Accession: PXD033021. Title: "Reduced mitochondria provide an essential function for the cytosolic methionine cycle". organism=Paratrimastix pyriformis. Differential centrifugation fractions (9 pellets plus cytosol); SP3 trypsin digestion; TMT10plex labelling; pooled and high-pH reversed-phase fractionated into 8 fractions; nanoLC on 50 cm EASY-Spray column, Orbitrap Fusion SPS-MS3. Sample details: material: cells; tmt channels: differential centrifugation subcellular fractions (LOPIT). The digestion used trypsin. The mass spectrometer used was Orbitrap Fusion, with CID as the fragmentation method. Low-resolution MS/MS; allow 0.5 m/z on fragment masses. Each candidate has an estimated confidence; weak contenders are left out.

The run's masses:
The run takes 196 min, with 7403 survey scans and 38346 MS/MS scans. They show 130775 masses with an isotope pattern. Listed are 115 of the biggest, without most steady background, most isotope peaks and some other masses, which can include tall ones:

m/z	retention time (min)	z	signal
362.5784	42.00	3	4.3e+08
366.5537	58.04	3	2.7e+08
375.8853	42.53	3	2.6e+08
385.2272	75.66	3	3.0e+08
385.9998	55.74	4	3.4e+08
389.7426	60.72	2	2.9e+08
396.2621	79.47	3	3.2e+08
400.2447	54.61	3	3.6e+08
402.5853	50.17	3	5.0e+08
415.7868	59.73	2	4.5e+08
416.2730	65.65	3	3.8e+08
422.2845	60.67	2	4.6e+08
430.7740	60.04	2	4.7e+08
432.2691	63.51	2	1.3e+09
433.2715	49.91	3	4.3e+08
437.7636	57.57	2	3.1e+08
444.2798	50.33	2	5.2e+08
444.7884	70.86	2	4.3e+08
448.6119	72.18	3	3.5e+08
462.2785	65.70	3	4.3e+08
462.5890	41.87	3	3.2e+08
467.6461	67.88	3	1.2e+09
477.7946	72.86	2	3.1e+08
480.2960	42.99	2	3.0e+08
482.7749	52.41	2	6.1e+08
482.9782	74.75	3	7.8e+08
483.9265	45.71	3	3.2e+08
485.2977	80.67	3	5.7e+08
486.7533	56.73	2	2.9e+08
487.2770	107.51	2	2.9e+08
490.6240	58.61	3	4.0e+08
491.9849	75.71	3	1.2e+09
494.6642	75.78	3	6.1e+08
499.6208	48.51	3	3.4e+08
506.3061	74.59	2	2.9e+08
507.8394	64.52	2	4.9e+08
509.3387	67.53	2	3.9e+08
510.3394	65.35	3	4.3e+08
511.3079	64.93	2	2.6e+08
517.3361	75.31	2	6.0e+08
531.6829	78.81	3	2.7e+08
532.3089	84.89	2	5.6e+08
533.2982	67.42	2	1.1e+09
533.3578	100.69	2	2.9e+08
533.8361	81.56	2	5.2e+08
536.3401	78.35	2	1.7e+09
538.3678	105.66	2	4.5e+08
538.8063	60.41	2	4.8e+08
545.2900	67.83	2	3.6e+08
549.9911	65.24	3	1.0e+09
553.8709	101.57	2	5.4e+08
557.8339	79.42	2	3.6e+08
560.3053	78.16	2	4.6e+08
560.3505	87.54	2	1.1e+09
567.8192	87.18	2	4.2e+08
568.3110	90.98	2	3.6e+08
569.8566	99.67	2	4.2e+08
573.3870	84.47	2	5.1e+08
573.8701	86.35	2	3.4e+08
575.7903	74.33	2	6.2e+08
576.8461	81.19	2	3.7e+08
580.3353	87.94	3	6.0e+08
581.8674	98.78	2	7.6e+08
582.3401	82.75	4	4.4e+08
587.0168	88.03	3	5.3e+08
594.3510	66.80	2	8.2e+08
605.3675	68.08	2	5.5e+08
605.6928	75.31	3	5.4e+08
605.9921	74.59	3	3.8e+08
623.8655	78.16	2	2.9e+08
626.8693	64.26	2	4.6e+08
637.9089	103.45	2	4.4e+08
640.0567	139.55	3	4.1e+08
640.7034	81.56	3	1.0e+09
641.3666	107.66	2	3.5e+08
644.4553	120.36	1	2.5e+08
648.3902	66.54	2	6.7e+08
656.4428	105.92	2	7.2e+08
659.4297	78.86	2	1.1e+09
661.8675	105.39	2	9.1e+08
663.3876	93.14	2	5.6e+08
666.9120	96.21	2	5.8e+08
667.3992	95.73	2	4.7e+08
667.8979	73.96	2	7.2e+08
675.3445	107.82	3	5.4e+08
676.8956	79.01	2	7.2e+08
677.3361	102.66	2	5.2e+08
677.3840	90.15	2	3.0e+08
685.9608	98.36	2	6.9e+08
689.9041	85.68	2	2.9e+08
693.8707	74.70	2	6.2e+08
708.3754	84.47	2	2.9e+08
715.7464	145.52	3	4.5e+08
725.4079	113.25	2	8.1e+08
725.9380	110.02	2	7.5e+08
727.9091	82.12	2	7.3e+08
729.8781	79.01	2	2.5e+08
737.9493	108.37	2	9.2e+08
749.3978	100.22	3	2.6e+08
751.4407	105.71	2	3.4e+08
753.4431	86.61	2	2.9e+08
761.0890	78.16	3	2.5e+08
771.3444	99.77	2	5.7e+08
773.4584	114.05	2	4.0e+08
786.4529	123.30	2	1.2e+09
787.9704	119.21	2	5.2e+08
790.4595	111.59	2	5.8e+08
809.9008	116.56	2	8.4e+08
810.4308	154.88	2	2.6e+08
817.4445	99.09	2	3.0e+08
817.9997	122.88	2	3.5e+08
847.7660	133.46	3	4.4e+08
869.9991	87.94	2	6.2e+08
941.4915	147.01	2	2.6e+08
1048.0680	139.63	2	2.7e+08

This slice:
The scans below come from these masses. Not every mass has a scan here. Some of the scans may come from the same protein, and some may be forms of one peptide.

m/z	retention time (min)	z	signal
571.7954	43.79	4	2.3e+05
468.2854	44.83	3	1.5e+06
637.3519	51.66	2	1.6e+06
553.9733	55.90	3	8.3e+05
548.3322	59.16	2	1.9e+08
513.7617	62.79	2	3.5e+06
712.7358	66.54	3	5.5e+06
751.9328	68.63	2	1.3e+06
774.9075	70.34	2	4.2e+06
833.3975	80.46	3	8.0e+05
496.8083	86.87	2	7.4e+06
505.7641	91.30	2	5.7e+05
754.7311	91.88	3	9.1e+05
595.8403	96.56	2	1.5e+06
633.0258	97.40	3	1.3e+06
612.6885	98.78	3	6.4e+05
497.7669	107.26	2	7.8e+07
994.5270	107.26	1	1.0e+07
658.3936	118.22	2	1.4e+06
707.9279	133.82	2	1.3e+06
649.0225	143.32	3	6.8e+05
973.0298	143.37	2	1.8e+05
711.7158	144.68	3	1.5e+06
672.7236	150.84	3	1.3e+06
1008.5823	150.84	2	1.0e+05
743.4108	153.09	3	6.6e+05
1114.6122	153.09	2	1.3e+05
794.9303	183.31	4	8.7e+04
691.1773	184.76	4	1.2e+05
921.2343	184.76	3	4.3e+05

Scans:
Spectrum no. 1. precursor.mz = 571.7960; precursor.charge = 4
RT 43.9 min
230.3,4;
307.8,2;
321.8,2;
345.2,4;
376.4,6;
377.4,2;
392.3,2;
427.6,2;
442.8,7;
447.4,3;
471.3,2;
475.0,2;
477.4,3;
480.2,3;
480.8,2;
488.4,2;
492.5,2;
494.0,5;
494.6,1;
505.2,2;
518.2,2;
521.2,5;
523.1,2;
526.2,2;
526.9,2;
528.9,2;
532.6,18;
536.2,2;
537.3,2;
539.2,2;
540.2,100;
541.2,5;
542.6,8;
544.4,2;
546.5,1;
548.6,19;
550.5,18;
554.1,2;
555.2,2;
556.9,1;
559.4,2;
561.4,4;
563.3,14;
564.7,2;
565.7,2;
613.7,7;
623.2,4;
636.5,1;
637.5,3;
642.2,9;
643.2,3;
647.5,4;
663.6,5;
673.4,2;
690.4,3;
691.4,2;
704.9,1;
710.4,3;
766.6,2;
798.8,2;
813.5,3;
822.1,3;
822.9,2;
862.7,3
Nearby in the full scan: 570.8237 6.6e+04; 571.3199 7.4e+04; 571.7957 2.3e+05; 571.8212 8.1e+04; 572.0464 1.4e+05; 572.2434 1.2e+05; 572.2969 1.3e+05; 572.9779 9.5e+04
Marked peaks: 376.4 y1 +K[+229.1629]; 447.4 y2 +A; 561.4 y3 +N; 690.4 y4 +E; 537.3 y8++; 822.1 y11++ +PDK[+229.1629]; 548.6 y11+++; 345.2 b1 +[+229.1629]-D; 642.2 b3 +C[+57.0215]H; 532.6 b10+++; 673.4 y4-NH3; 377.4 y1 M+1; 643.2 b3 M+1
Proposed peptide: [+229.1629]-DC[+57.0215]HPDK[+229.1629]NPGDENAK[+229.1629]
Match confidence: 0.99

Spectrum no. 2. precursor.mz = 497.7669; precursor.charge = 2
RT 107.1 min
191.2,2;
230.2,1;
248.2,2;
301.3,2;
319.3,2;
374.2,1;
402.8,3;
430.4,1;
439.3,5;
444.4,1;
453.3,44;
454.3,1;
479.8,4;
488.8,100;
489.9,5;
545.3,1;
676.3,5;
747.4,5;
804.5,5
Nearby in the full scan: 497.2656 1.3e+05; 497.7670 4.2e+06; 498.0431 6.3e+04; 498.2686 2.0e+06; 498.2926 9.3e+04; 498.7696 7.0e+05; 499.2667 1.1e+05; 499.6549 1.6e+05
Marked peaks: 191.2 y2 +TA; 248.2 y3 +G; 676.3 b4; 747.4 b5 +A; 804.5 b6 +G; 488.8 prec-H2O++
Proposed peptide: [+229.1629]-MALMAGTA
Match confidence: 0.99

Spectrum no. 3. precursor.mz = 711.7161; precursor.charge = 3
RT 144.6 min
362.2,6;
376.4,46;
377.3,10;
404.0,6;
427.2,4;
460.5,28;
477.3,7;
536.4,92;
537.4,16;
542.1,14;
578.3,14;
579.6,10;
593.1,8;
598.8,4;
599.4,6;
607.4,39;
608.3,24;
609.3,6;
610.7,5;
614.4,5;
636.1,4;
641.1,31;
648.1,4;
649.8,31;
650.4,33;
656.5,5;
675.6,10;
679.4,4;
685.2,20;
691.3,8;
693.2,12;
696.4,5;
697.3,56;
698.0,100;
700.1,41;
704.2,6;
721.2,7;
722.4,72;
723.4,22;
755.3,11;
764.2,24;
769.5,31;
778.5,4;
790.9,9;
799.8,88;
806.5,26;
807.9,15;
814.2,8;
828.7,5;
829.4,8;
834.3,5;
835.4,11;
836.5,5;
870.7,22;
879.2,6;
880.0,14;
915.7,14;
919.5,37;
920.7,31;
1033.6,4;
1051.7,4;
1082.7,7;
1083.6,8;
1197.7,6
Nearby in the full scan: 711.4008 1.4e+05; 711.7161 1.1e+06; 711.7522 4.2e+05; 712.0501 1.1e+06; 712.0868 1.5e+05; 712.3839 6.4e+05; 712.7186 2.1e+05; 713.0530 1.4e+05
Marked peaks: 376.4 y1 +K[+229.1629]; 536.4 y2 +C[+57.0215]; 607.4 y3 +A; 722.4 y4 +D; 835.4 y5 +L; 1051.7 y7 +DT; 721.2 y10++ +LIY; 806.5 b6; 919.5 b7 +I; 460.5 b7++; 1082.7 b8 +Y; 542.1 b8++; 1197.7 b9 +D; 649.8 b10++ +T; 764.2 b12++ +LD; 799.8 b13++ +A; 641.1 b10-H2O++; 870.7 b14-H2O++; 778.5 a6; 377.3 y1 M+1; 537.4 y2 M+1; 723.4 y4 M+1; 836.5 y5 M+1
Proposed peptide: [+229.1629]-STGFALIYDTLDAC[+57.0215]K[+229.1629]
Match confidence: 0.99

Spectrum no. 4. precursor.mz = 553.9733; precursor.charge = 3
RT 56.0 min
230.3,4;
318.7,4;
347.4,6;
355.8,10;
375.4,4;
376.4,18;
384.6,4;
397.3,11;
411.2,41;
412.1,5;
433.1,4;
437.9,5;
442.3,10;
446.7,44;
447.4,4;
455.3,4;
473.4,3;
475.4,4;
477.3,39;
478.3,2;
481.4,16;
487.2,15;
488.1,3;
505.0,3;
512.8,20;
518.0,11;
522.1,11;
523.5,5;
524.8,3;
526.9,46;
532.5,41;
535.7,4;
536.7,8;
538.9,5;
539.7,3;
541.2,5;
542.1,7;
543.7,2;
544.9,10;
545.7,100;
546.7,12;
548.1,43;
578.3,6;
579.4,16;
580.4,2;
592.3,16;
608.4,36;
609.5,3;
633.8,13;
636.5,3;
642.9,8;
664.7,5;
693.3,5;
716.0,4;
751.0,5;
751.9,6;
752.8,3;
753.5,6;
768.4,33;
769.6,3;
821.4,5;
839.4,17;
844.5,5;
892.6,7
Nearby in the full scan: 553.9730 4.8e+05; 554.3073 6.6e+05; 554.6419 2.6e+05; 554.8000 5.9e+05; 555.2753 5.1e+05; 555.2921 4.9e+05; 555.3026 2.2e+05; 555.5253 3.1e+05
Marked peaks: 376.4 y1 +K[+229.1629]; 477.3 y2 +T; 608.4 y3 +M; 768.4 y4 +C[+57.0215]; 839.4 y5 +A; 512.8 y7++ +GQ; 442.3 b2 +[+229.1629]-VI; 579.4 b3 +H; 636.5 b4 +G; 411.2 b6++ +GQ; 892.6 b7 +A; 446.7 b7++; 526.9 b8++ +C[+57.0215]; 592.3 b9++ +M; 642.9 b10++ +T; 518.0 b8-H2O++; 633.8 b10-H2O++; 548.1 prec-H2O+++; 478.3 y2 M+1; 580.4 b3 M+1; 609.5 y3 M+1
Proposed peptide: [+229.1629]-VIHGGQAC[+57.0215]MTK[+229.1629]
Match confidence: 0.99

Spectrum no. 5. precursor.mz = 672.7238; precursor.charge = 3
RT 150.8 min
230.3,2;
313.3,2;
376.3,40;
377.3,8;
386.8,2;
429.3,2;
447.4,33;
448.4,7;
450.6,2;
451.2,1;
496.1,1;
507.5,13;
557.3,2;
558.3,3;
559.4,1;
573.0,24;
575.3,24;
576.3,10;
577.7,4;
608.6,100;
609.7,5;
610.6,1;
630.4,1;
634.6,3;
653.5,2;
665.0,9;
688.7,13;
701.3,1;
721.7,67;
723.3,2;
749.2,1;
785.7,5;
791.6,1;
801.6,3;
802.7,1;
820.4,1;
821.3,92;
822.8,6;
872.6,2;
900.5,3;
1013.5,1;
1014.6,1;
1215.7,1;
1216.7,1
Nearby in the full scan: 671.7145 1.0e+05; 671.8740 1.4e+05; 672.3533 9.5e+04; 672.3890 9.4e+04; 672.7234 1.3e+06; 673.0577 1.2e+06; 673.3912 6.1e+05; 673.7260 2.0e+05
Marked peaks: 376.3 y1 +K[+229.1629]; 447.4 y2 +A; 575.3 y3 +Q; 688.7 y4 +L; 801.6 y5 +L; 630.4 b4; 386.8 b6++ +AA; 900.5 b7 +Q; 1013.5 b8 +L; 507.5 b8++; 573.0 b9++ +M; 608.6 b10++ +A; 665.0 b11++ +L; 721.7 b12++ +L; 821.3 b14++ +QA; 429.3 y2-H2O; 557.3 y3-H2O; 558.3 y3-NH3; 377.3 y1 M+1; 448.4 y2 M+1; 559.4 y3-NH3 M+1; 576.3 y3 M+1; 802.7 y5 M+1
Proposed peptide: [+229.1629]-EAAEAAQLMALLQAK[+229.1629]
Match confidence: 0.99

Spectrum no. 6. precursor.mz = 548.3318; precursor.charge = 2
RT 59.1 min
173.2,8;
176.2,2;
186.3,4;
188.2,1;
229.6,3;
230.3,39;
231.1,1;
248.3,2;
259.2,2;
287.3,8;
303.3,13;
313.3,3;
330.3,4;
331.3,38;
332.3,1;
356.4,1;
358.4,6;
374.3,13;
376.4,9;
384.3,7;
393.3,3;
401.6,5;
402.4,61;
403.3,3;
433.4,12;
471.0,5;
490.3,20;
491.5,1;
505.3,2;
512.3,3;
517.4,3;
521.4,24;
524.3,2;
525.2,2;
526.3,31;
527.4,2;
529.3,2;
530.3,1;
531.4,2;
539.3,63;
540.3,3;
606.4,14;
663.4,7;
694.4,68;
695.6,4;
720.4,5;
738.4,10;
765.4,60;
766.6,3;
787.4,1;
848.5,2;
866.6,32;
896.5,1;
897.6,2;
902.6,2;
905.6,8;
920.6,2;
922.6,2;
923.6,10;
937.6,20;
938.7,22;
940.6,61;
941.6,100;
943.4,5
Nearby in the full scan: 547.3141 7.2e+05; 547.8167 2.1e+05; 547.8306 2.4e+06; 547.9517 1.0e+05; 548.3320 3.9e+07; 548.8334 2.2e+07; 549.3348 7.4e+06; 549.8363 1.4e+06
Marked peaks: 376.4 y1 +K[+229.1629]; 433.4 y2 +G; 490.3 y3 +G; 694.4 y5 +FG; 765.4 y6 +A; 331.3 b1 +[+229.1629]-T; 402.4 b2 +A; 606.4 b4 +FG; 663.4 b5 +G; 720.4 b6 +G; 358.4 y1-H2O; 384.3 b2-H2O; 531.4 b3-H2O; 303.3 a1; 374.3 a2; 521.4 a3; 539.3 prec-H2O++; 403.3 b2 M+1
Proposed peptide: [+229.1629]-TAFGGGK[+229.1629]
Match confidence: 0.75

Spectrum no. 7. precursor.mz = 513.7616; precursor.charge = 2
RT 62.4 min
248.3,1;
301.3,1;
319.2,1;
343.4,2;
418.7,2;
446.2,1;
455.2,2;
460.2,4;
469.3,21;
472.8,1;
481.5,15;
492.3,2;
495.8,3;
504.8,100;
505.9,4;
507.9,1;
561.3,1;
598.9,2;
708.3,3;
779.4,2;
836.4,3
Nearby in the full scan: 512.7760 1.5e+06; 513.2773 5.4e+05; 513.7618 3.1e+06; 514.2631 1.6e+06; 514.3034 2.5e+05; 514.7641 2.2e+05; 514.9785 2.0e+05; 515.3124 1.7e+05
Relative to scan 2, the neutral mass is about 31.99 Da heavier. Moved by the same mass: scan 2's b4 to 708.3, b5 to 779.4, b6 to 836.4.
Marked peaks: 708.3 b4; 779.4 b5 +A; 836.4 b6 +G; 504.8 prec-H2O++
Proposed peptide: [+229.1629]-M[+15.9949]ALM[+15.9949]AGTA
Match confidence: 0.99

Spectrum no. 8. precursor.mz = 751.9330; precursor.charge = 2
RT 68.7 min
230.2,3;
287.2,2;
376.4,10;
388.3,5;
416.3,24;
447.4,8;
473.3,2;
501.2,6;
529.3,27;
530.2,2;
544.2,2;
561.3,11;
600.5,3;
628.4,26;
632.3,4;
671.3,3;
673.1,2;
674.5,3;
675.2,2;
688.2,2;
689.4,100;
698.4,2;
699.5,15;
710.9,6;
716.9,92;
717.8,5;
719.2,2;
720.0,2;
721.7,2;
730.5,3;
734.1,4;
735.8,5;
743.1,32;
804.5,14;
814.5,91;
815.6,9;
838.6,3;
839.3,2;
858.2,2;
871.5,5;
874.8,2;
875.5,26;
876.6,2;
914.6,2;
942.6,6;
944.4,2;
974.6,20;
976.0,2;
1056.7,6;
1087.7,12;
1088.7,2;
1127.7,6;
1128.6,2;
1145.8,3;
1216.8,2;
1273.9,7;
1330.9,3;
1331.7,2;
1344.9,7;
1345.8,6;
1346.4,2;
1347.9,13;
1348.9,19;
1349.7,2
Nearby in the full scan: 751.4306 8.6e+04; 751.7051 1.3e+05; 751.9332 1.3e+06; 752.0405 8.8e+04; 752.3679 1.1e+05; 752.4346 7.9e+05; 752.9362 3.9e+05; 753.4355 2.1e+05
Marked peaks: 376.4 y1 +K[+229.1629]; 447.4 y2 +A; 561.3 y3 +N; 632.3 y4 +A; 689.4 y5 +G; 804.5 y6 +D; 875.5 y7 +A; 974.6 y8 +V; 1087.7 y9 +I; 1216.8 y10 +E; 287.2 b1 +[+229.1629]-G; 416.3 b2 +E; 529.3 b3 +I; 628.4 b4 +V; 699.5 b5 +A; 814.5 b6 +D; 871.5 b7 +G; 942.6 b8 +A; 1056.7 b9 +N; 1127.7 b10 +A; 388.3 a2; 501.2 a3; 600.5 a4; 743.1 prec-H2O++; 530.2 b3 M+1; 815.6 b6 M+1; 876.6 y7 M+1; 1088.7 y9 M+1; 1128.6 b10 M+1
Proposed peptide: [+229.1629]-GEIVADGANAK[+229.1629]
Match confidence: 0.99

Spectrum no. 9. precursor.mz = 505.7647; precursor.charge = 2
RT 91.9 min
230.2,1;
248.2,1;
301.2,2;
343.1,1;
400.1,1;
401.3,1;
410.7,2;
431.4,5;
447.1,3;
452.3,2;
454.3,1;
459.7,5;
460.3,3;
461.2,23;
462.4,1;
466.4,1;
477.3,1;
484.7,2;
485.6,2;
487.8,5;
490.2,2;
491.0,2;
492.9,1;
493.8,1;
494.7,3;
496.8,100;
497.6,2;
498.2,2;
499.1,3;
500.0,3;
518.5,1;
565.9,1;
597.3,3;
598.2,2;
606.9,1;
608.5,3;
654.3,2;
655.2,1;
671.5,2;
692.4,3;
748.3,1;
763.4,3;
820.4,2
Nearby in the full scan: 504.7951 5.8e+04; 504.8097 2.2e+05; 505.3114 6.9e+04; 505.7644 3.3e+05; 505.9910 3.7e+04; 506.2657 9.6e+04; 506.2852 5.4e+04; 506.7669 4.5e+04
Compared with scan 7, the neutral mass is about 15.99 Da lighter. Shifted by that mass: scan 7's b4 to 692.4, b5 to 763.4, b6 to 820.4.
Marked peaks: 692.4 b4; 763.4 b5 +A; 820.4 b6 +G; 461.2 b7++ +T; 496.8 prec-H2O++
Proposed peptide: [+229.1629]-MALM[+15.9949]AGTA
Match confidence: 0.50
Not ruled out: [+229.1629]-M[+15.9949]ALMAGTA, 0.40
Positional isomers that this scan does not fully resolve.

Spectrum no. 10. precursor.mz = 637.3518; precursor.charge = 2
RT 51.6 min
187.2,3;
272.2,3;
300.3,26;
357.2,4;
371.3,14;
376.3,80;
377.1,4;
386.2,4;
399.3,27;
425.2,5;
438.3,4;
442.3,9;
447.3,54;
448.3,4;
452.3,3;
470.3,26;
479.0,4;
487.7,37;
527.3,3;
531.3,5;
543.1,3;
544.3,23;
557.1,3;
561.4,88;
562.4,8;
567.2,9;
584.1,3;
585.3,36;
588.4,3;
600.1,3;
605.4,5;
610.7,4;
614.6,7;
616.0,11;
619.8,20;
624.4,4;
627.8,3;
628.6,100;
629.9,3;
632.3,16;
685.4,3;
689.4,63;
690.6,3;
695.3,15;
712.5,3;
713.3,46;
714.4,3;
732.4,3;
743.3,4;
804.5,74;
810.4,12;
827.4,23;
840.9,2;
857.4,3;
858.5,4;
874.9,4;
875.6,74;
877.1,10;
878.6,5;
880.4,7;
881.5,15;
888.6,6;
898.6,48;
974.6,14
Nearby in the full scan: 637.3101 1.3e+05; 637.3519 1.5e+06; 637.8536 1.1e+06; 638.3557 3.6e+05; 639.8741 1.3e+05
Against scan 8, the neutral mass is about 229.16 Da lighter. The peaks in common include that scan's y1, y2, y3, y4, y5, y6, y7 and y8. Moved by the same mass: scan 8's b2 to 187.2, b3 to 300.3, b4 to 399.3, b5 to 470.3, b6 to 585.3.
Marked peaks: 376.3 y1 +K[+229.1629]; 447.3 y2 +A; 561.4 y3 +N; 632.3 y4 +A; 689.4 y5 +G; 804.5 y6 +D; 875.6 y7 +A; 438.3 y7++; 974.6 y8 +V; 487.7 y8++; 187.2 b2 +GE; 300.3 b3 +I; 399.3 b4 +V; 470.3 b5 +A; 585.3 b6 +D; 713.3 b8 +GA; 827.4 b9 +N; 898.6 b10 +A; 857.4 y7-H2O; 858.5 y7-NH3; 452.3 b5-H2O; 567.2 b6-H2O; 624.4 b7-H2O; 695.3 b8-H2O; 810.4 b9-NH3; 880.4 b10-H2O; 881.5 b10-NH3; 272.2 a3; 371.3 a4; 442.3 a5; 544.3 y3-NH3 or y9++; 628.6 prec-H2O++; 377.1 y1 M+1; 448.3 y2 M+1; 562.4 y3 M+1; 690.6 y5 M+1; 714.4 b8 M+1
Proposed peptide: GEIVADGANAK[+229.1629]
Match confidence: 0.99

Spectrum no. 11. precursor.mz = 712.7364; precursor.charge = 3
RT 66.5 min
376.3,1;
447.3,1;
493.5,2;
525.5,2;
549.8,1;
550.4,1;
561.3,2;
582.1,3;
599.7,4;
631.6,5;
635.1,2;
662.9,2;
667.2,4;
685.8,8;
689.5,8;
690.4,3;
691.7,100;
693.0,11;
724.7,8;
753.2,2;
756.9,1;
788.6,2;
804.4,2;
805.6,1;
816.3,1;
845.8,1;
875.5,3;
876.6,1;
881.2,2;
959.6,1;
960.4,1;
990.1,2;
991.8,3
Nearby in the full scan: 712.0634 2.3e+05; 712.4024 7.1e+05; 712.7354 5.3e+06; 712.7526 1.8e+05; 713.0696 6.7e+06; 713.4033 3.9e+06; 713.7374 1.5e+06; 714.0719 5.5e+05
Relative to scan 8, the neutral mass is about 633.34 Da heavier. Recurring here: scan 8's y3, y5, y6 and y7.
Marked peaks: 561.3 y3 +NAK[+229.1629]; 689.5 y5 +GA; 804.4 y6 +D; 875.5 y7 +A; 525.5 b5++; 631.6 b7++ +IV; 667.2 b8++ +A; 724.7 b9++ +D; 788.6 b11++ +GA; 690.4 y5 M+1; 876.6 y7 M+1
Proposed peptide: [+229.1629]-M[+15.9949]EK[+229.1629]GEIVADGANAK[+229.1629]
Match confidence: 0.99

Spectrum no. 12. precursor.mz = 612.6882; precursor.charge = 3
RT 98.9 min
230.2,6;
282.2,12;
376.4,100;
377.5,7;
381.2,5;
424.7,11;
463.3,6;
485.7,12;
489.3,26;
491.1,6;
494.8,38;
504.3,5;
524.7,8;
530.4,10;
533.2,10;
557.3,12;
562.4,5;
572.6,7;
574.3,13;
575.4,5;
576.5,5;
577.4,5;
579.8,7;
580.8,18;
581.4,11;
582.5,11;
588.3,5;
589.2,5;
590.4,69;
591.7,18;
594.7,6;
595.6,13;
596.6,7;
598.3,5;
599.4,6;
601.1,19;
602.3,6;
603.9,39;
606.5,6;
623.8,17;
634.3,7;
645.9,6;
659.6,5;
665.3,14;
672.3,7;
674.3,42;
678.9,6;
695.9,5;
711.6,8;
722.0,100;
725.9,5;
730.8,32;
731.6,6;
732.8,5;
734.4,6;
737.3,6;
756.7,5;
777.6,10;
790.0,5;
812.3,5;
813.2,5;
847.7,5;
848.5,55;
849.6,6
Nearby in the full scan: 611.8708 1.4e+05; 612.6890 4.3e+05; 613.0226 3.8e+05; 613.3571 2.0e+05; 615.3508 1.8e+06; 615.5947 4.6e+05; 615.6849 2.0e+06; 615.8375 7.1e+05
Marked peaks: 376.4 y1 +K[+229.1629]; 489.3 y2 +I; 590.4 y3 +T; 494.8 y7++; 530.4 y8++ +A; 581.4 b3 +[+229.1629]-STY; 777.6 b5 +PV; 848.5 b6 +A; 424.7 b6++; 574.3 b9++ +PDS; 623.8 b10++ +V; 674.3 b11++ +T; 730.8 b12++ +I; 665.3 b11-H2O++; 722.0 b12-H2O++; 377.5 y1 M+1; 849.6 b6 M+1
Proposed peptide: [+229.1629]-STYPVAPDSVTIK[+229.1629]
Match confidence: 0.99

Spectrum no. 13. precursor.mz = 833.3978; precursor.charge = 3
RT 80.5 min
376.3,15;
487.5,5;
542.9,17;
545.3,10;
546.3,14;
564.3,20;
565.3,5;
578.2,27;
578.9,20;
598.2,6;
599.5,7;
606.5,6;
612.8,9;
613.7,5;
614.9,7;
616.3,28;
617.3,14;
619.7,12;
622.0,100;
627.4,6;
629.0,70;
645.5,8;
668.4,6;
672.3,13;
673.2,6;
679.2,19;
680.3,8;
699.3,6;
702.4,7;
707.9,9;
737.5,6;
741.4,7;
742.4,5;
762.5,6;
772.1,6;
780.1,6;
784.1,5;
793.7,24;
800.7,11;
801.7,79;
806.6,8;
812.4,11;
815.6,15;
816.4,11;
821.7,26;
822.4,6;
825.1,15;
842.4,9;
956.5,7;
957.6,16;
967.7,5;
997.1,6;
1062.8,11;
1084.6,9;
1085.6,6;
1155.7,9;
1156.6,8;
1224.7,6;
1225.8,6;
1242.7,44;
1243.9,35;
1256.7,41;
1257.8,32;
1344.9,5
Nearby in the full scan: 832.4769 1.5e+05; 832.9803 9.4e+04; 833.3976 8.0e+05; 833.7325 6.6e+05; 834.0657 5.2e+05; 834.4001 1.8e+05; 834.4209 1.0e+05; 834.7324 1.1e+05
Marked peaks: 376.3 y1 +K[+229.1629]; 564.3 y3 +GM; 679.2 y4 +D; 842.4 y5 +Y; 957.6 y6 +D; 1242.7 y9 +PST; 622.0 y9++; 672.3 y10++ +T; 707.9 y11++ +A; 772.1 y12++ +Q; 545.3 b3 +[+229.1629]-EGE; 616.3 b4 +A; 956.5 b7 +PDQ; 1084.6 b8 +Q; 542.9 b8++; 1155.7 b9 +A; 578.2 b9++; 1256.7 b10 +T; 629.0 b10++; 546.3 y3-H2O; 1224.7 y9-H2O; 612.8 y9-H2O++; 668.4 b11-H2O++; 762.5 b13-H2O++; 565.3 y3 M+1; 617.3 b4 M+1; 680.3 y4 M+1; 1085.6 b8 M+1; 1156.6 b9 M+1; 1225.8 y9-H2O M+1; 1257.8 b10 M+1
Proposed peptide: [+229.1629]-EGEAPDQQATPSTDYDGMK[+229.1629]
Match confidence: 0.99

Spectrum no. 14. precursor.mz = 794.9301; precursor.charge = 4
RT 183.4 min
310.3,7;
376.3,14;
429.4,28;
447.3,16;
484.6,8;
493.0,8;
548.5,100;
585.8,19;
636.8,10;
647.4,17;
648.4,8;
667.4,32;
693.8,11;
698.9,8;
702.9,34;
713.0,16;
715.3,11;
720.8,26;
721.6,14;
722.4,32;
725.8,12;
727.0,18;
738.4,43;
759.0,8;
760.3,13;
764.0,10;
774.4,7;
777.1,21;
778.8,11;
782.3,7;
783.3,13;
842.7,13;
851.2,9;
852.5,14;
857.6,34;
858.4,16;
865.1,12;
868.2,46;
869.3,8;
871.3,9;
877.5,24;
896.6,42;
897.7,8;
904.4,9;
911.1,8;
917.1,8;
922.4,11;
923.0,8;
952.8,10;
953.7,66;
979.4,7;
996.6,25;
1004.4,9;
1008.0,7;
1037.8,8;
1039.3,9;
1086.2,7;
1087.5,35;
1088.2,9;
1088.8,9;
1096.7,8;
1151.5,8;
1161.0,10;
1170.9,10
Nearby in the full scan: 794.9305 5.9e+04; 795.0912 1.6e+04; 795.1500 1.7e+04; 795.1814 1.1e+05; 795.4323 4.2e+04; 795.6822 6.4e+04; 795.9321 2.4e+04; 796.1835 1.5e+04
Marked peaks: 376.3 y1 +K[+229.1629]; 447.3 y2 +A; 548.5 y3 +T; 647.4 y4 +V; 857.6 y6 +PL; 722.4 y12++; 922.4 y16++; 1004.4 y17++ +Y; 1170.9 y20++ +VAY; 667.4 b9++; 702.9 b10++ +A; 738.4 b11++ +A; 868.2 b13++ +QM; 896.6 b14++ +G; 952.8 b15++ +I; 996.6 b16++ +S; 1096.7 b18++ +TV; 713.0 y12-H2O++; 1087.5 b18-H2O++; 1151.5 b19-H2O++; 429.4 y6++ or y2-H2O; 648.4 y4 M+1; 858.4 y6 M+1
Proposed peptide: [+229.1629]-ETFETVAYYAAQMGISTVQPLVTAK[+229.1629]
Match confidence: 0.99

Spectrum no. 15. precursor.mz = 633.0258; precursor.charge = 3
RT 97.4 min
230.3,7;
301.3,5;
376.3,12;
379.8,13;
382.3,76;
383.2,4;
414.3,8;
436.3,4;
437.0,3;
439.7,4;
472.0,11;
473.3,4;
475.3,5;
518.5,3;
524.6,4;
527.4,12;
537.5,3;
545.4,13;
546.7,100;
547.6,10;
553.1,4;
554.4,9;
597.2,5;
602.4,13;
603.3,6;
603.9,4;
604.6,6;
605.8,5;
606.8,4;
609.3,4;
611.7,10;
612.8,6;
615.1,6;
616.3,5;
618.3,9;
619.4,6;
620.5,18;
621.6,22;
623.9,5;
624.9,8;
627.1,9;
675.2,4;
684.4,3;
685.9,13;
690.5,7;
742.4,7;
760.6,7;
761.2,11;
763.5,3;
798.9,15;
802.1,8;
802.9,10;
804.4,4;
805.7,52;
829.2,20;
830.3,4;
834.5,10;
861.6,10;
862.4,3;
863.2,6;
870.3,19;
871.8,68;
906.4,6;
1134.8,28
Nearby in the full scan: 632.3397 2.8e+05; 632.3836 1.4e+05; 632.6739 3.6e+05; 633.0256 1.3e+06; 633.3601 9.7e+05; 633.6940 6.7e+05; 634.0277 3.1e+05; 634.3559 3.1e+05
Marked peaks: 763.5 y4; 382.3 y4++; 546.7 y7++ +TLD; 604.6 y8++ +D; 685.9 y9++ +Y; 798.9 y11++ +LI; 301.3 b1 +[+229.1629]-A; 414.3 b2 +L; 690.5 b4 +IY; 805.7 b5 +D; 1134.8 b8 +TLD; 861.6 y5-NH3; 527.4 b3 or y11-H2O+++
Proposed peptide: [+229.1629]-ALIYDTLDAC[+57.0215]K[+229.1629]R
Match confidence: 0.99

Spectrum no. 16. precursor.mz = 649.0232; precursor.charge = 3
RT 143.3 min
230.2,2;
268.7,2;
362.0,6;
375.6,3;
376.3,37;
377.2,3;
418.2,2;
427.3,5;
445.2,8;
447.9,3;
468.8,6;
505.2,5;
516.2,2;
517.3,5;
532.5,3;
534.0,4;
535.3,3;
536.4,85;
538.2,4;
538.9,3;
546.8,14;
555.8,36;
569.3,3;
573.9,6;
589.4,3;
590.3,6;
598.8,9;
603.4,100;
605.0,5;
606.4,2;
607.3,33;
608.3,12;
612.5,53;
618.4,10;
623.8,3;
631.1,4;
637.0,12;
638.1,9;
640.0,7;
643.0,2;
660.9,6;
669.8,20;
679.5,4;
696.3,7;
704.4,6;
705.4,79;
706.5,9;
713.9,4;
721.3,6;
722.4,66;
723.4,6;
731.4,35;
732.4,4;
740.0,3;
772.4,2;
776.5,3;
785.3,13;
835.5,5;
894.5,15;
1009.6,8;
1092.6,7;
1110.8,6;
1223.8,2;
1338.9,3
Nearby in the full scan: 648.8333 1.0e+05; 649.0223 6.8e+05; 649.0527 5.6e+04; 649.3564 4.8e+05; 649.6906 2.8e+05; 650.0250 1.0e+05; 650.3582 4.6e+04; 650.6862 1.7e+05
Relative to scan 3, the neutral mass is about 188.08 Da lighter. Recurring here: that scan's y1, y2, y3, y4 and y5. Shifted by that mass, divided by the ion's charge: that scan's b6 to 618.4 (b4 here), b7 to 731.4 (b5 here), b8 to 894.5 (b6 here), b8++ to 447.9 (b6++ here), b9 to 1009.6 (b7 here).
Marked peaks: 376.3 y1 +K[+229.1629]; 536.4 y2 +C[+57.0215]; 268.7 y2++; 607.3 y3 +A; 722.4 y4 +D; 835.5 y5 +L; 418.2 y5++; 468.8 y6++ +T; 618.4 b4; 731.4 b5 +I; 894.5 b6 +Y; 447.9 b6++; 1009.6 b7 +D; 1110.8 b8 +T; 555.8 b8++; 1223.8 b9 +L; 612.5 b9++; 1338.9 b10 +D; 669.8 b10++; 705.4 b11++ +A; 785.3 b12++ +C[+57.0215]; 589.4 y3-H2O; 704.4 y4-H2O; 598.8 y8-H2O++; 1092.6 b8-H2O; 546.8 b8-H2O++; 603.4 b9-H2O++; 660.9 b10-H2O++; 776.5 b12-H2O++; 377.2 y1 M+1; 608.3 y3 M+1; 723.4 y4 M+1; 732.4 b5 M+1
Proposed peptide: [+229.1629]-GFALIYDTLDAC[+57.0215]K[+229.1629]
Match confidence: 0.99

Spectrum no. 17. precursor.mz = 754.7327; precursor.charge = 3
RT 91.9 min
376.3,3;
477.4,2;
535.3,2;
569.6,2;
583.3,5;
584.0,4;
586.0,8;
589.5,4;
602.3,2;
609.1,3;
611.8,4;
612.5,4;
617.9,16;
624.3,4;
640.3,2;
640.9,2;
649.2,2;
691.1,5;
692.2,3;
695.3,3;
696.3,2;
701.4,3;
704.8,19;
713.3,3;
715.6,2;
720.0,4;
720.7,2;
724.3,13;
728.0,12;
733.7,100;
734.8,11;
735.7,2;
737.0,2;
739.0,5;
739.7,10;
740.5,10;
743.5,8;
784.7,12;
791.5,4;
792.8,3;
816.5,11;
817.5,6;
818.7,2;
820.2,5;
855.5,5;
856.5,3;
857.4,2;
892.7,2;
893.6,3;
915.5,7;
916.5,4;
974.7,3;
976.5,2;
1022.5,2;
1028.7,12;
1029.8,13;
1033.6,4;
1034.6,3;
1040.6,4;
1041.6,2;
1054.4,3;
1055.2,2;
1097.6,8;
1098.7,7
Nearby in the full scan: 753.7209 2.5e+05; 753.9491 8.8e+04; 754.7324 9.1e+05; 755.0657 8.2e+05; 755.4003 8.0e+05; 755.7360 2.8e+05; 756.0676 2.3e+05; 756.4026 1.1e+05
Compared with scan 4, the neutral mass is about 602.28 Da heavier. Shared peaks include scan 4's y1 and y2. Shifted by that mass, divided by the ion's charge: that scan's b9++ to 893.6 (b14++ here).
Marked peaks: 376.3 y1 +K[+229.1629]; 477.4 y2 +T; 855.5 y5 +AC[+57.0215]M[+15.9949]; 1040.6 y7 +GQ; 1097.6 y8 +G; 617.9 y9++ +H; 724.3 y11++ +VI; 701.4 b4; 816.5 b5 +D; 915.5 b6 +V; 1028.7 b7 +I; 583.3 b8++ +H; 611.8 b9++ +G; 640.3 b10++ +G; 704.8 b11++ +Q; 739.7 b12++ +A; 893.6 b14++ +C[+57.0215]M[+15.9949]; 817.5 b5 M+1; 856.5 y5 M+1; 916.5 b6 M+1; 1041.6 y7 M+1
Proposed peptide: [+229.1629]-QMIVDVIHGGQAC[+57.0215]M[+15.9949]TK[+229.1629]
Match confidence: 0.99

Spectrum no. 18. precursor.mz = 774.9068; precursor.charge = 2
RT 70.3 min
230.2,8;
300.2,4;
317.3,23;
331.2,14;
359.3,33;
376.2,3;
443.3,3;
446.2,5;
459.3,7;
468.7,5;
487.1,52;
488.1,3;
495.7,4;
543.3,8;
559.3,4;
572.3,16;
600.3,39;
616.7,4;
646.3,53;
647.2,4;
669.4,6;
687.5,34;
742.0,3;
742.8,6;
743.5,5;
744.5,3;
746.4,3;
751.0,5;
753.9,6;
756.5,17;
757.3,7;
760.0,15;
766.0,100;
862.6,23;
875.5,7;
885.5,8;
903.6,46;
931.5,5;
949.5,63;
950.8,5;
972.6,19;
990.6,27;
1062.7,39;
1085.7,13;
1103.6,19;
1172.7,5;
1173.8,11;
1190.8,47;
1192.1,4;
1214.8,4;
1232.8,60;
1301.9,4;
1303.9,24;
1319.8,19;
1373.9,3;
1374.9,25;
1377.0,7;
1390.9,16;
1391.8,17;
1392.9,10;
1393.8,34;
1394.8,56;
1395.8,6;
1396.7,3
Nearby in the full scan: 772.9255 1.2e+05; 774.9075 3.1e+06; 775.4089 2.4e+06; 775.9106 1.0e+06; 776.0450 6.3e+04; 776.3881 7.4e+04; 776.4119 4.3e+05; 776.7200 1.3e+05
Marked peaks: 317.3 y3 +AAR; 446.2 y4 +E; 559.3 y5 +L; 646.3 y6 +S; 862.6 y8 +SE; 949.5 y9 +S; 1062.7 y10 +L; 1190.8 y11 +Q; 359.3 b1 +[+229.1629]-E; 487.1 b2 +Q; 600.3 b3 +L; 687.5 b4 +S; 903.6 b6 +SE; 990.6 b7 +S; 1103.6 b8 +L; 1232.8 b9 +E; 1303.9 b10 +A; 1374.9 b11 +A; 300.2 y3-NH3; 931.5 y9-H2O; 1172.7 y11-H2O; 1173.8 y11-NH3; 669.4 b4-H2O; 756.5 b5-H2O; 885.5 b6-H2O; 972.6 b7-H2O; 1085.7 b8-H2O; 1214.8 b9-H2O; 331.2 a1; 459.3 a2; 572.3 a3; 766.0 prec-H2O++; 488.1 b2 M+1; 647.2 y6 M+1; 757.3 b5-H2O M+1
Proposed peptide: [+229.1629]-EQLSSESLEAAR
Match confidence: 0.99

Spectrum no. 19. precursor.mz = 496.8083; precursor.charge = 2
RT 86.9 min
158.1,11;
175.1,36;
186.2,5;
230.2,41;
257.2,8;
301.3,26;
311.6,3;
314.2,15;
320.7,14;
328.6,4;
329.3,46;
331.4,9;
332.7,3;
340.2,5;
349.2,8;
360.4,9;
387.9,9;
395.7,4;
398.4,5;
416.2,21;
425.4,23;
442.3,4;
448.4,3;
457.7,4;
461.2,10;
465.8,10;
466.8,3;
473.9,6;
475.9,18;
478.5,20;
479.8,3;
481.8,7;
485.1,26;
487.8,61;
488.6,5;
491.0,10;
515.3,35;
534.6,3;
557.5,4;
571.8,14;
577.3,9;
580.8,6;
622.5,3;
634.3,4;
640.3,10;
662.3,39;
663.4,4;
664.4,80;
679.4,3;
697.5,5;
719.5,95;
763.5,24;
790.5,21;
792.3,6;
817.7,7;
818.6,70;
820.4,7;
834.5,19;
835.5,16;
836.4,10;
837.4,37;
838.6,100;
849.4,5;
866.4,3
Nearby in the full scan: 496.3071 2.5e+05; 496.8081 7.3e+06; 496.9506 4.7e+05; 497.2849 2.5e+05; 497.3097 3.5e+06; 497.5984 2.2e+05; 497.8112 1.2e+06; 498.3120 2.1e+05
Marked peaks: 175.1 y1 +R; 331.4 y3 +GV; 478.5 y4 +F; 577.3 y5 +V; 664.4 y6 +S; 332.7 y6++; 329.3 b1 +[+229.1629]-V; 416.2 b2 +S; 515.3 b3 +V; 662.3 b4 +F; 719.5 b5 +G; 818.6 b6 +V; 158.1 y1-NH3; 257.2 y2-NH3; 314.2 y3-NH3; 461.2 y4-NH3; 398.4 b2-H2O; 301.3 a1; 790.5 a6; 487.8 prec-H2O++; 663.4 b4 M+1
Proposed peptide: [+229.1629]-VSVFGVR
Match confidence: 0.99

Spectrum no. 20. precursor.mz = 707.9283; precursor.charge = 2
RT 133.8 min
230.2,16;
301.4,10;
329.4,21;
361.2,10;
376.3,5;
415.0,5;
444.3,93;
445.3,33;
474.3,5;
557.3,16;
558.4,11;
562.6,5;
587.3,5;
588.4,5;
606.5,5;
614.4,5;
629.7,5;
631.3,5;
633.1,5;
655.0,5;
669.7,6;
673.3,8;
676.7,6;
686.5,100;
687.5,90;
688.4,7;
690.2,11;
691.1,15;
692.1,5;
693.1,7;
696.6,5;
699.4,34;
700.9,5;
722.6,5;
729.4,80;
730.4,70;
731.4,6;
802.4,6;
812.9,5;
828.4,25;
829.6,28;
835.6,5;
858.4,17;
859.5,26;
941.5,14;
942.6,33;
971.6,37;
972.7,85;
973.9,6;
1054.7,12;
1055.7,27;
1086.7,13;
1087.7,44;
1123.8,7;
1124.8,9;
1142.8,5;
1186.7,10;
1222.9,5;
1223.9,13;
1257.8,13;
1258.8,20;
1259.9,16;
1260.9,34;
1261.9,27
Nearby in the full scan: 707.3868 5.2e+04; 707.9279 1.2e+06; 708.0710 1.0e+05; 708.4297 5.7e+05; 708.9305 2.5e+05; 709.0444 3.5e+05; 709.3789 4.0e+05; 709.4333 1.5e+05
Marked peaks: 361.2 y3 +SVR; 474.3 y4 +I; 587.3 y5 +L; 686.5 y6 +V; 858.4 y8 +GD; 971.6 y9 +I; 1086.7 y10 +D; 329.4 b1 +[+229.1629]-V; 444.3 b2 +D; 557.3 b3 +I; 614.4 b4 +G; 729.4 b5 +D; 828.4 b6 +V; 941.5 b7 +L; 1054.7 b8 +I; 1123.8 b9-H2O; 301.4 a1; 699.4 prec-H2O++; 445.3 b2 M+1
Proposed peptide: [+229.1629]-VDIGDVLISVR
Match confidence: 0.99

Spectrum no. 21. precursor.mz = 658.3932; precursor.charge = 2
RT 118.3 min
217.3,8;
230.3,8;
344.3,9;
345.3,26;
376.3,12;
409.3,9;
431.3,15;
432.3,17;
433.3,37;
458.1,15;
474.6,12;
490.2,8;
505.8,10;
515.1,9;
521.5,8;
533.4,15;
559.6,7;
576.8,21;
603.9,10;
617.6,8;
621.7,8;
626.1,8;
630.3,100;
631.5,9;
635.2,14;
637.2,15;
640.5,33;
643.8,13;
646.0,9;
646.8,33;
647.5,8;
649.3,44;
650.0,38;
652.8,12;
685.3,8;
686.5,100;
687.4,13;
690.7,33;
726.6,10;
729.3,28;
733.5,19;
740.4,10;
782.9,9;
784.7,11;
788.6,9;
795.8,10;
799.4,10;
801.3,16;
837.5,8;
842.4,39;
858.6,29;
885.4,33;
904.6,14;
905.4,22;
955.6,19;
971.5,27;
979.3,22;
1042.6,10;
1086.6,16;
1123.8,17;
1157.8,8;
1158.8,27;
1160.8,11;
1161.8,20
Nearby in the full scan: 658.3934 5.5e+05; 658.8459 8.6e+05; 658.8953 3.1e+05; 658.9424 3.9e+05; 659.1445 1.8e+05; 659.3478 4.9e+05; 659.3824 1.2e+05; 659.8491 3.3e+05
Compared with scan 20, the neutral mass is about 99.07 Da lighter. Recurring here: that scan's y6, y8 and y9. Shifted by that mass: scan 20's b2 to 345.3 (b1 here), b3 to 458.1 (b2 here), b4 to 515.1 (b3 here), b5 to 630.3 (b4 here), b6 to 729.3 (b5 here).
Marked peaks: 686.5 y6; 801.3 y7 +D; 858.6 y8 +G; 971.5 y9 +I; 345.3 b1 +[+229.1629]-D; 458.1 b2 +I; 515.1 b3 +G; 630.3 b4 +D; 729.3 b5 +V; 842.4 b6 +L; 955.6 b7 +I; 1042.6 b8 +S; 649.3 prec-H2O++; 687.4 y6 M+1
Proposed peptide: [+229.1629]-DIGDVLISVR
Match confidence: 0.99

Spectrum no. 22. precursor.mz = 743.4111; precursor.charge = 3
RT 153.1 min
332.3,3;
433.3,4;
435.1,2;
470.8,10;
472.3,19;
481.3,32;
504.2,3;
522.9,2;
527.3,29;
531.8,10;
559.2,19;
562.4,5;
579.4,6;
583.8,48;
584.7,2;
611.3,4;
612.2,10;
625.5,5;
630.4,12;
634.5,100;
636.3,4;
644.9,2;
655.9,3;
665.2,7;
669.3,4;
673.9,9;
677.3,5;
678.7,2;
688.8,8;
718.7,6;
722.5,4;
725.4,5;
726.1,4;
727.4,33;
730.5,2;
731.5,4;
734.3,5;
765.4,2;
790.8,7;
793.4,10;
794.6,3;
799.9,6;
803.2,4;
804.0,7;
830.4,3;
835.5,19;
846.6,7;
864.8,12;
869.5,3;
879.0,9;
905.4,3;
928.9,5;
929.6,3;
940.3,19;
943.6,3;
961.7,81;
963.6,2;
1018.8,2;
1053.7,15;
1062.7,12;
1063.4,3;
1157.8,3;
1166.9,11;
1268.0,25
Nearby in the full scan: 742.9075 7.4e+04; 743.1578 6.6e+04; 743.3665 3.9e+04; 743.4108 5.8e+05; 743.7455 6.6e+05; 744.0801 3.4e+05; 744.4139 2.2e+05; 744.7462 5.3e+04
Marked peaks: 472.3 y4; 559.2 y5 +S; 630.4 y6 +A; 793.4 y7 +Y; 864.8 y8 +A; 961.7 y9 +P; 481.3 y9++; 1062.7 y10 +T; 531.8 y10++; 644.9 y12++ +LL; 722.5 b4; 869.5 b5 +F; 940.3 b6 +A; 470.8 b6++; 1053.7 b7 +L; 527.3 b7++; 1166.9 b8 +L; 583.8 b8++; 1268.0 b9 +T; 634.5 b9++; 718.7 b11++ +PA; 835.5 b13++ +YA; 879.0 b14++ +S; 673.9 b10-H2O++
Proposed peptide: [+229.1629]-YLDTFALLTPAYASPTVR
Match confidence: 0.99

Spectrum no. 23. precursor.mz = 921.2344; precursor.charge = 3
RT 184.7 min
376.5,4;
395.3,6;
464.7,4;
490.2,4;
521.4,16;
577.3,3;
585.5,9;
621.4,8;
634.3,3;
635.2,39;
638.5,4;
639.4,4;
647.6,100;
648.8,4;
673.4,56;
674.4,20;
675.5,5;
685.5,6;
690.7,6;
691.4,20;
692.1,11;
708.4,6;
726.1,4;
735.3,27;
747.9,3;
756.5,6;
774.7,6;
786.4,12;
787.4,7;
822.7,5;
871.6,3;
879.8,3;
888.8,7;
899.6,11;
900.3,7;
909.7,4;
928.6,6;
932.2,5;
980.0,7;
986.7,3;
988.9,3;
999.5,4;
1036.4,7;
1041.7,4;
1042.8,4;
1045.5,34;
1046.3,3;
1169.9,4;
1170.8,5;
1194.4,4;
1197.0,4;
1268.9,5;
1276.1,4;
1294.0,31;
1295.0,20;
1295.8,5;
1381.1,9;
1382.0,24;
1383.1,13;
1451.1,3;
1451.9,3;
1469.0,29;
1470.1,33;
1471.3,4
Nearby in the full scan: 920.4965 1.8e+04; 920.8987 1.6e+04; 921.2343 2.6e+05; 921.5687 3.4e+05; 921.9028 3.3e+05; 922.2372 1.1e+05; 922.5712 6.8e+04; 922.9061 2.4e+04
Marked peaks: 376.5 y1 +K[+229.1629]; 673.4 y4 +PSL; 786.4 y5 +L; 899.6 y6 +L; 986.7 y7 +S; 1197.0 y9 +PL; 1294.0 y10 +P; 647.6 y10++; 1381.1 y11 +S; 685.5 b4; 756.5 b5 +A; 871.6 b6 +D; 928.6 b7 +G; 1041.7 b8 +L; 521.4 b8++; 1169.9 b9 +Q; 585.5 b9++; 1268.9 b10 +V; 635.2 b10++; 1382.0 b11 +L; 1469.0 b12 +S; 735.3 b12++; 888.8 b15++ +PPL; 932.2 b16++ +S; 988.9 b17++ +L; 1045.5 b18++ +L; 691.4 y11++ or b11++; 674.4 y4 M+1; 787.4 y5 M+1; 1295.0 y10 M+1; 1383.1 b11 M+1; 1470.1 b12 M+1
Proposed peptide: [+229.1629]-ITQIADGLQVLSPPLSLLPSLK[+229.1629]
Match confidence: 0.99

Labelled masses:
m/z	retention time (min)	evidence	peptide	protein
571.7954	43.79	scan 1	[+229.1629]-DC[+57.0215]HPDK[+229.1629]NPGDENAK[+229.1629]	Chaperone DnaJ-domain superfamily protein (A0ABQ8UNL9)
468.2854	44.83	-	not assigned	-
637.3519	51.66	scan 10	GEIVADGANAK[+229.1629]	60S ribosomal protein L10 (A0ABQ8UHV8)
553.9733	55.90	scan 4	[+229.1629]-VIHGGQAC[+57.0215]MTK[+229.1629]	40S ribosomal protein S24 (A0ABQ8UAR0)
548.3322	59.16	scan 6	[+229.1629]-TAFGGGK[+229.1629] (uncertain)	40S ribosomal protein S24 (A0ABQ8UAR0), if the peptide is right
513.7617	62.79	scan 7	[+229.1629]-M[+15.9949]ALM[+15.9949]AGTA	60S ribosomal protein L10 (A0ABQ8UHV8)
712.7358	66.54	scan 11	[+229.1629]-M[+15.9949]EK[+229.1629]GEIVADGANAK[+229.1629]	60S ribosomal protein L10 (A0ABQ8UHV8)
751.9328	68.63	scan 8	[+229.1629]-GEIVADGANAK[+229.1629]	60S ribosomal protein L10 (A0ABQ8UHV8)
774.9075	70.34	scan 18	[+229.1629]-EQLSSESLEAAR	60S ribosomal protein L10 (A0ABQ8UHV8)
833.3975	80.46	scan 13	[+229.1629]-EGEAPDQQATPSTDYDGMK[+229.1629]	Uncharacterized protein (A0ABQ8UMB5)
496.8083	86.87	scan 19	[+229.1629]-VSVFGVR	40S ribosomal protein S24 (A0ABQ8UAR0)
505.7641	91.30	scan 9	[+229.1629]-MALM[+15.9949]AGTA (site uncertain)	60S ribosomal protein L10 (A0ABQ8UHV8)
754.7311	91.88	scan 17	[+229.1629]-QMIVDVIHGGQAC[+57.0215]M[+15.9949]TK[+229.1629]	40S ribosomal protein S24 (A0ABQ8UAR0)
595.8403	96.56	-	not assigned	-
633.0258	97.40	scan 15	[+229.1629]-ALIYDTLDAC[+57.0215]K[+229.1629]R	40S ribosomal protein S24 (A0ABQ8UAR0)
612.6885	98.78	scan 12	[+229.1629]-STYPVAPDSVTIK[+229.1629]	CHY zinc finger protein (A0ABQ8UQS5)
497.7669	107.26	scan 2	[+229.1629]-MALMAGTA	60S ribosomal protein L10 (A0ABQ8UHV8)
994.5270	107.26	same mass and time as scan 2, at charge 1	[+229.1629]-MALMAGTA	60S ribosomal protein L10 (A0ABQ8UHV8)
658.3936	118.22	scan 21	[+229.1629]-DIGDVLISVR	60S ribosomal protein L10 (A0ABQ8UHV8)
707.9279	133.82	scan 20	[+229.1629]-VDIGDVLISVR	60S ribosomal protein L10 (A0ABQ8UHV8)
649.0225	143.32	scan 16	[+229.1629]-GFALIYDTLDAC[+57.0215]K[+229.1629]	40S ribosomal protein S24 (A0ABQ8UAR0)
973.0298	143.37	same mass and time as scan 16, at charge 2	[+229.1629]-GFALIYDTLDAC[+57.0215]K[+229.1629]	40S ribosomal protein S24 (A0ABQ8UAR0)
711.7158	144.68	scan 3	[+229.1629]-STGFALIYDTLDAC[+57.0215]K[+229.1629]	40S ribosomal protein S24 (A0ABQ8UAR0)
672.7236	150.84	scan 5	[+229.1629]-EAAEAAQLMALLQAK[+229.1629]	Chaperone DnaJ-domain superfamily protein (A0ABQ8UNL9)
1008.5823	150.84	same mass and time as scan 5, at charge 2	[+229.1629]-EAAEAAQLMALLQAK[+229.1629]	Chaperone DnaJ-domain superfamily protein (A0ABQ8UNL9)
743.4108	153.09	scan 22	[+229.1629]-YLDTFALLTPAYASPTVR	CHY zinc finger protein (A0ABQ8UQS5)
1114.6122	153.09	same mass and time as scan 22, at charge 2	[+229.1629]-YLDTFALLTPAYASPTVR	CHY zinc finger protein (A0ABQ8UQS5)
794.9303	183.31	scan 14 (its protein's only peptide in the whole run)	[+229.1629]-ETFETVAYYAAQMGISTVQPLVTAK[+229.1629]	16S rRNA (uracil(1498)-N(3))-methyltransferase (A0ABQ8UVY9) (rests on one peptide)
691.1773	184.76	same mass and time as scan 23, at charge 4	[+229.1629]-ITQIADGLQVLSPPLSLLPSLK[+229.1629]	Uncharacterized protein (A0ABQ8UMB5)
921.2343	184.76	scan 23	[+229.1629]-ITQIADGLQVLSPPLSLLPSLK[+229.1629]	Uncharacterized protein (A0ABQ8UMB5)

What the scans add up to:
- Scans 1 and 5: 2 peptides of Chaperone DnaJ-domain superfamily protein (PAPYR_4884, A0ABQ8UNL9). These scans cover residues 29-42 and 188-202 of its 350 residues.
- Scans 2, 7, 8, 9, 10, 11, 18, 20 and 21: 6 peptides of 60S ribosomal protein L10 (PAPYR_5334, A0ABQ8UHV8). These scans cover residues 58-69, 129-139, 185-198 and 211-218 of its 218 residues.
- Scans 3, 4, 15, 16, 17 and 19: 6 peptides of 40S ribosomal protein S24 (PAPYR_10156, A0ABQ8UAR0). These scans cover residues 45-60, 79-85 and 93-108 of its 162 residues. Scan 6 may belong here too.
- Scans 12 and 22: 2 peptides of CHY zinc finger protein (PAPYR_2105, A0ABQ8UQS5). These scans cover residues 63-75 and 432-449 of its 1058 residues.
- Scans 13 and 23: 2 peptides of Uncharacterized protein (PAPYR_4337, A0ABQ8UMB5). These scans cover residues 41-62 and 345-363 of its 562 residues.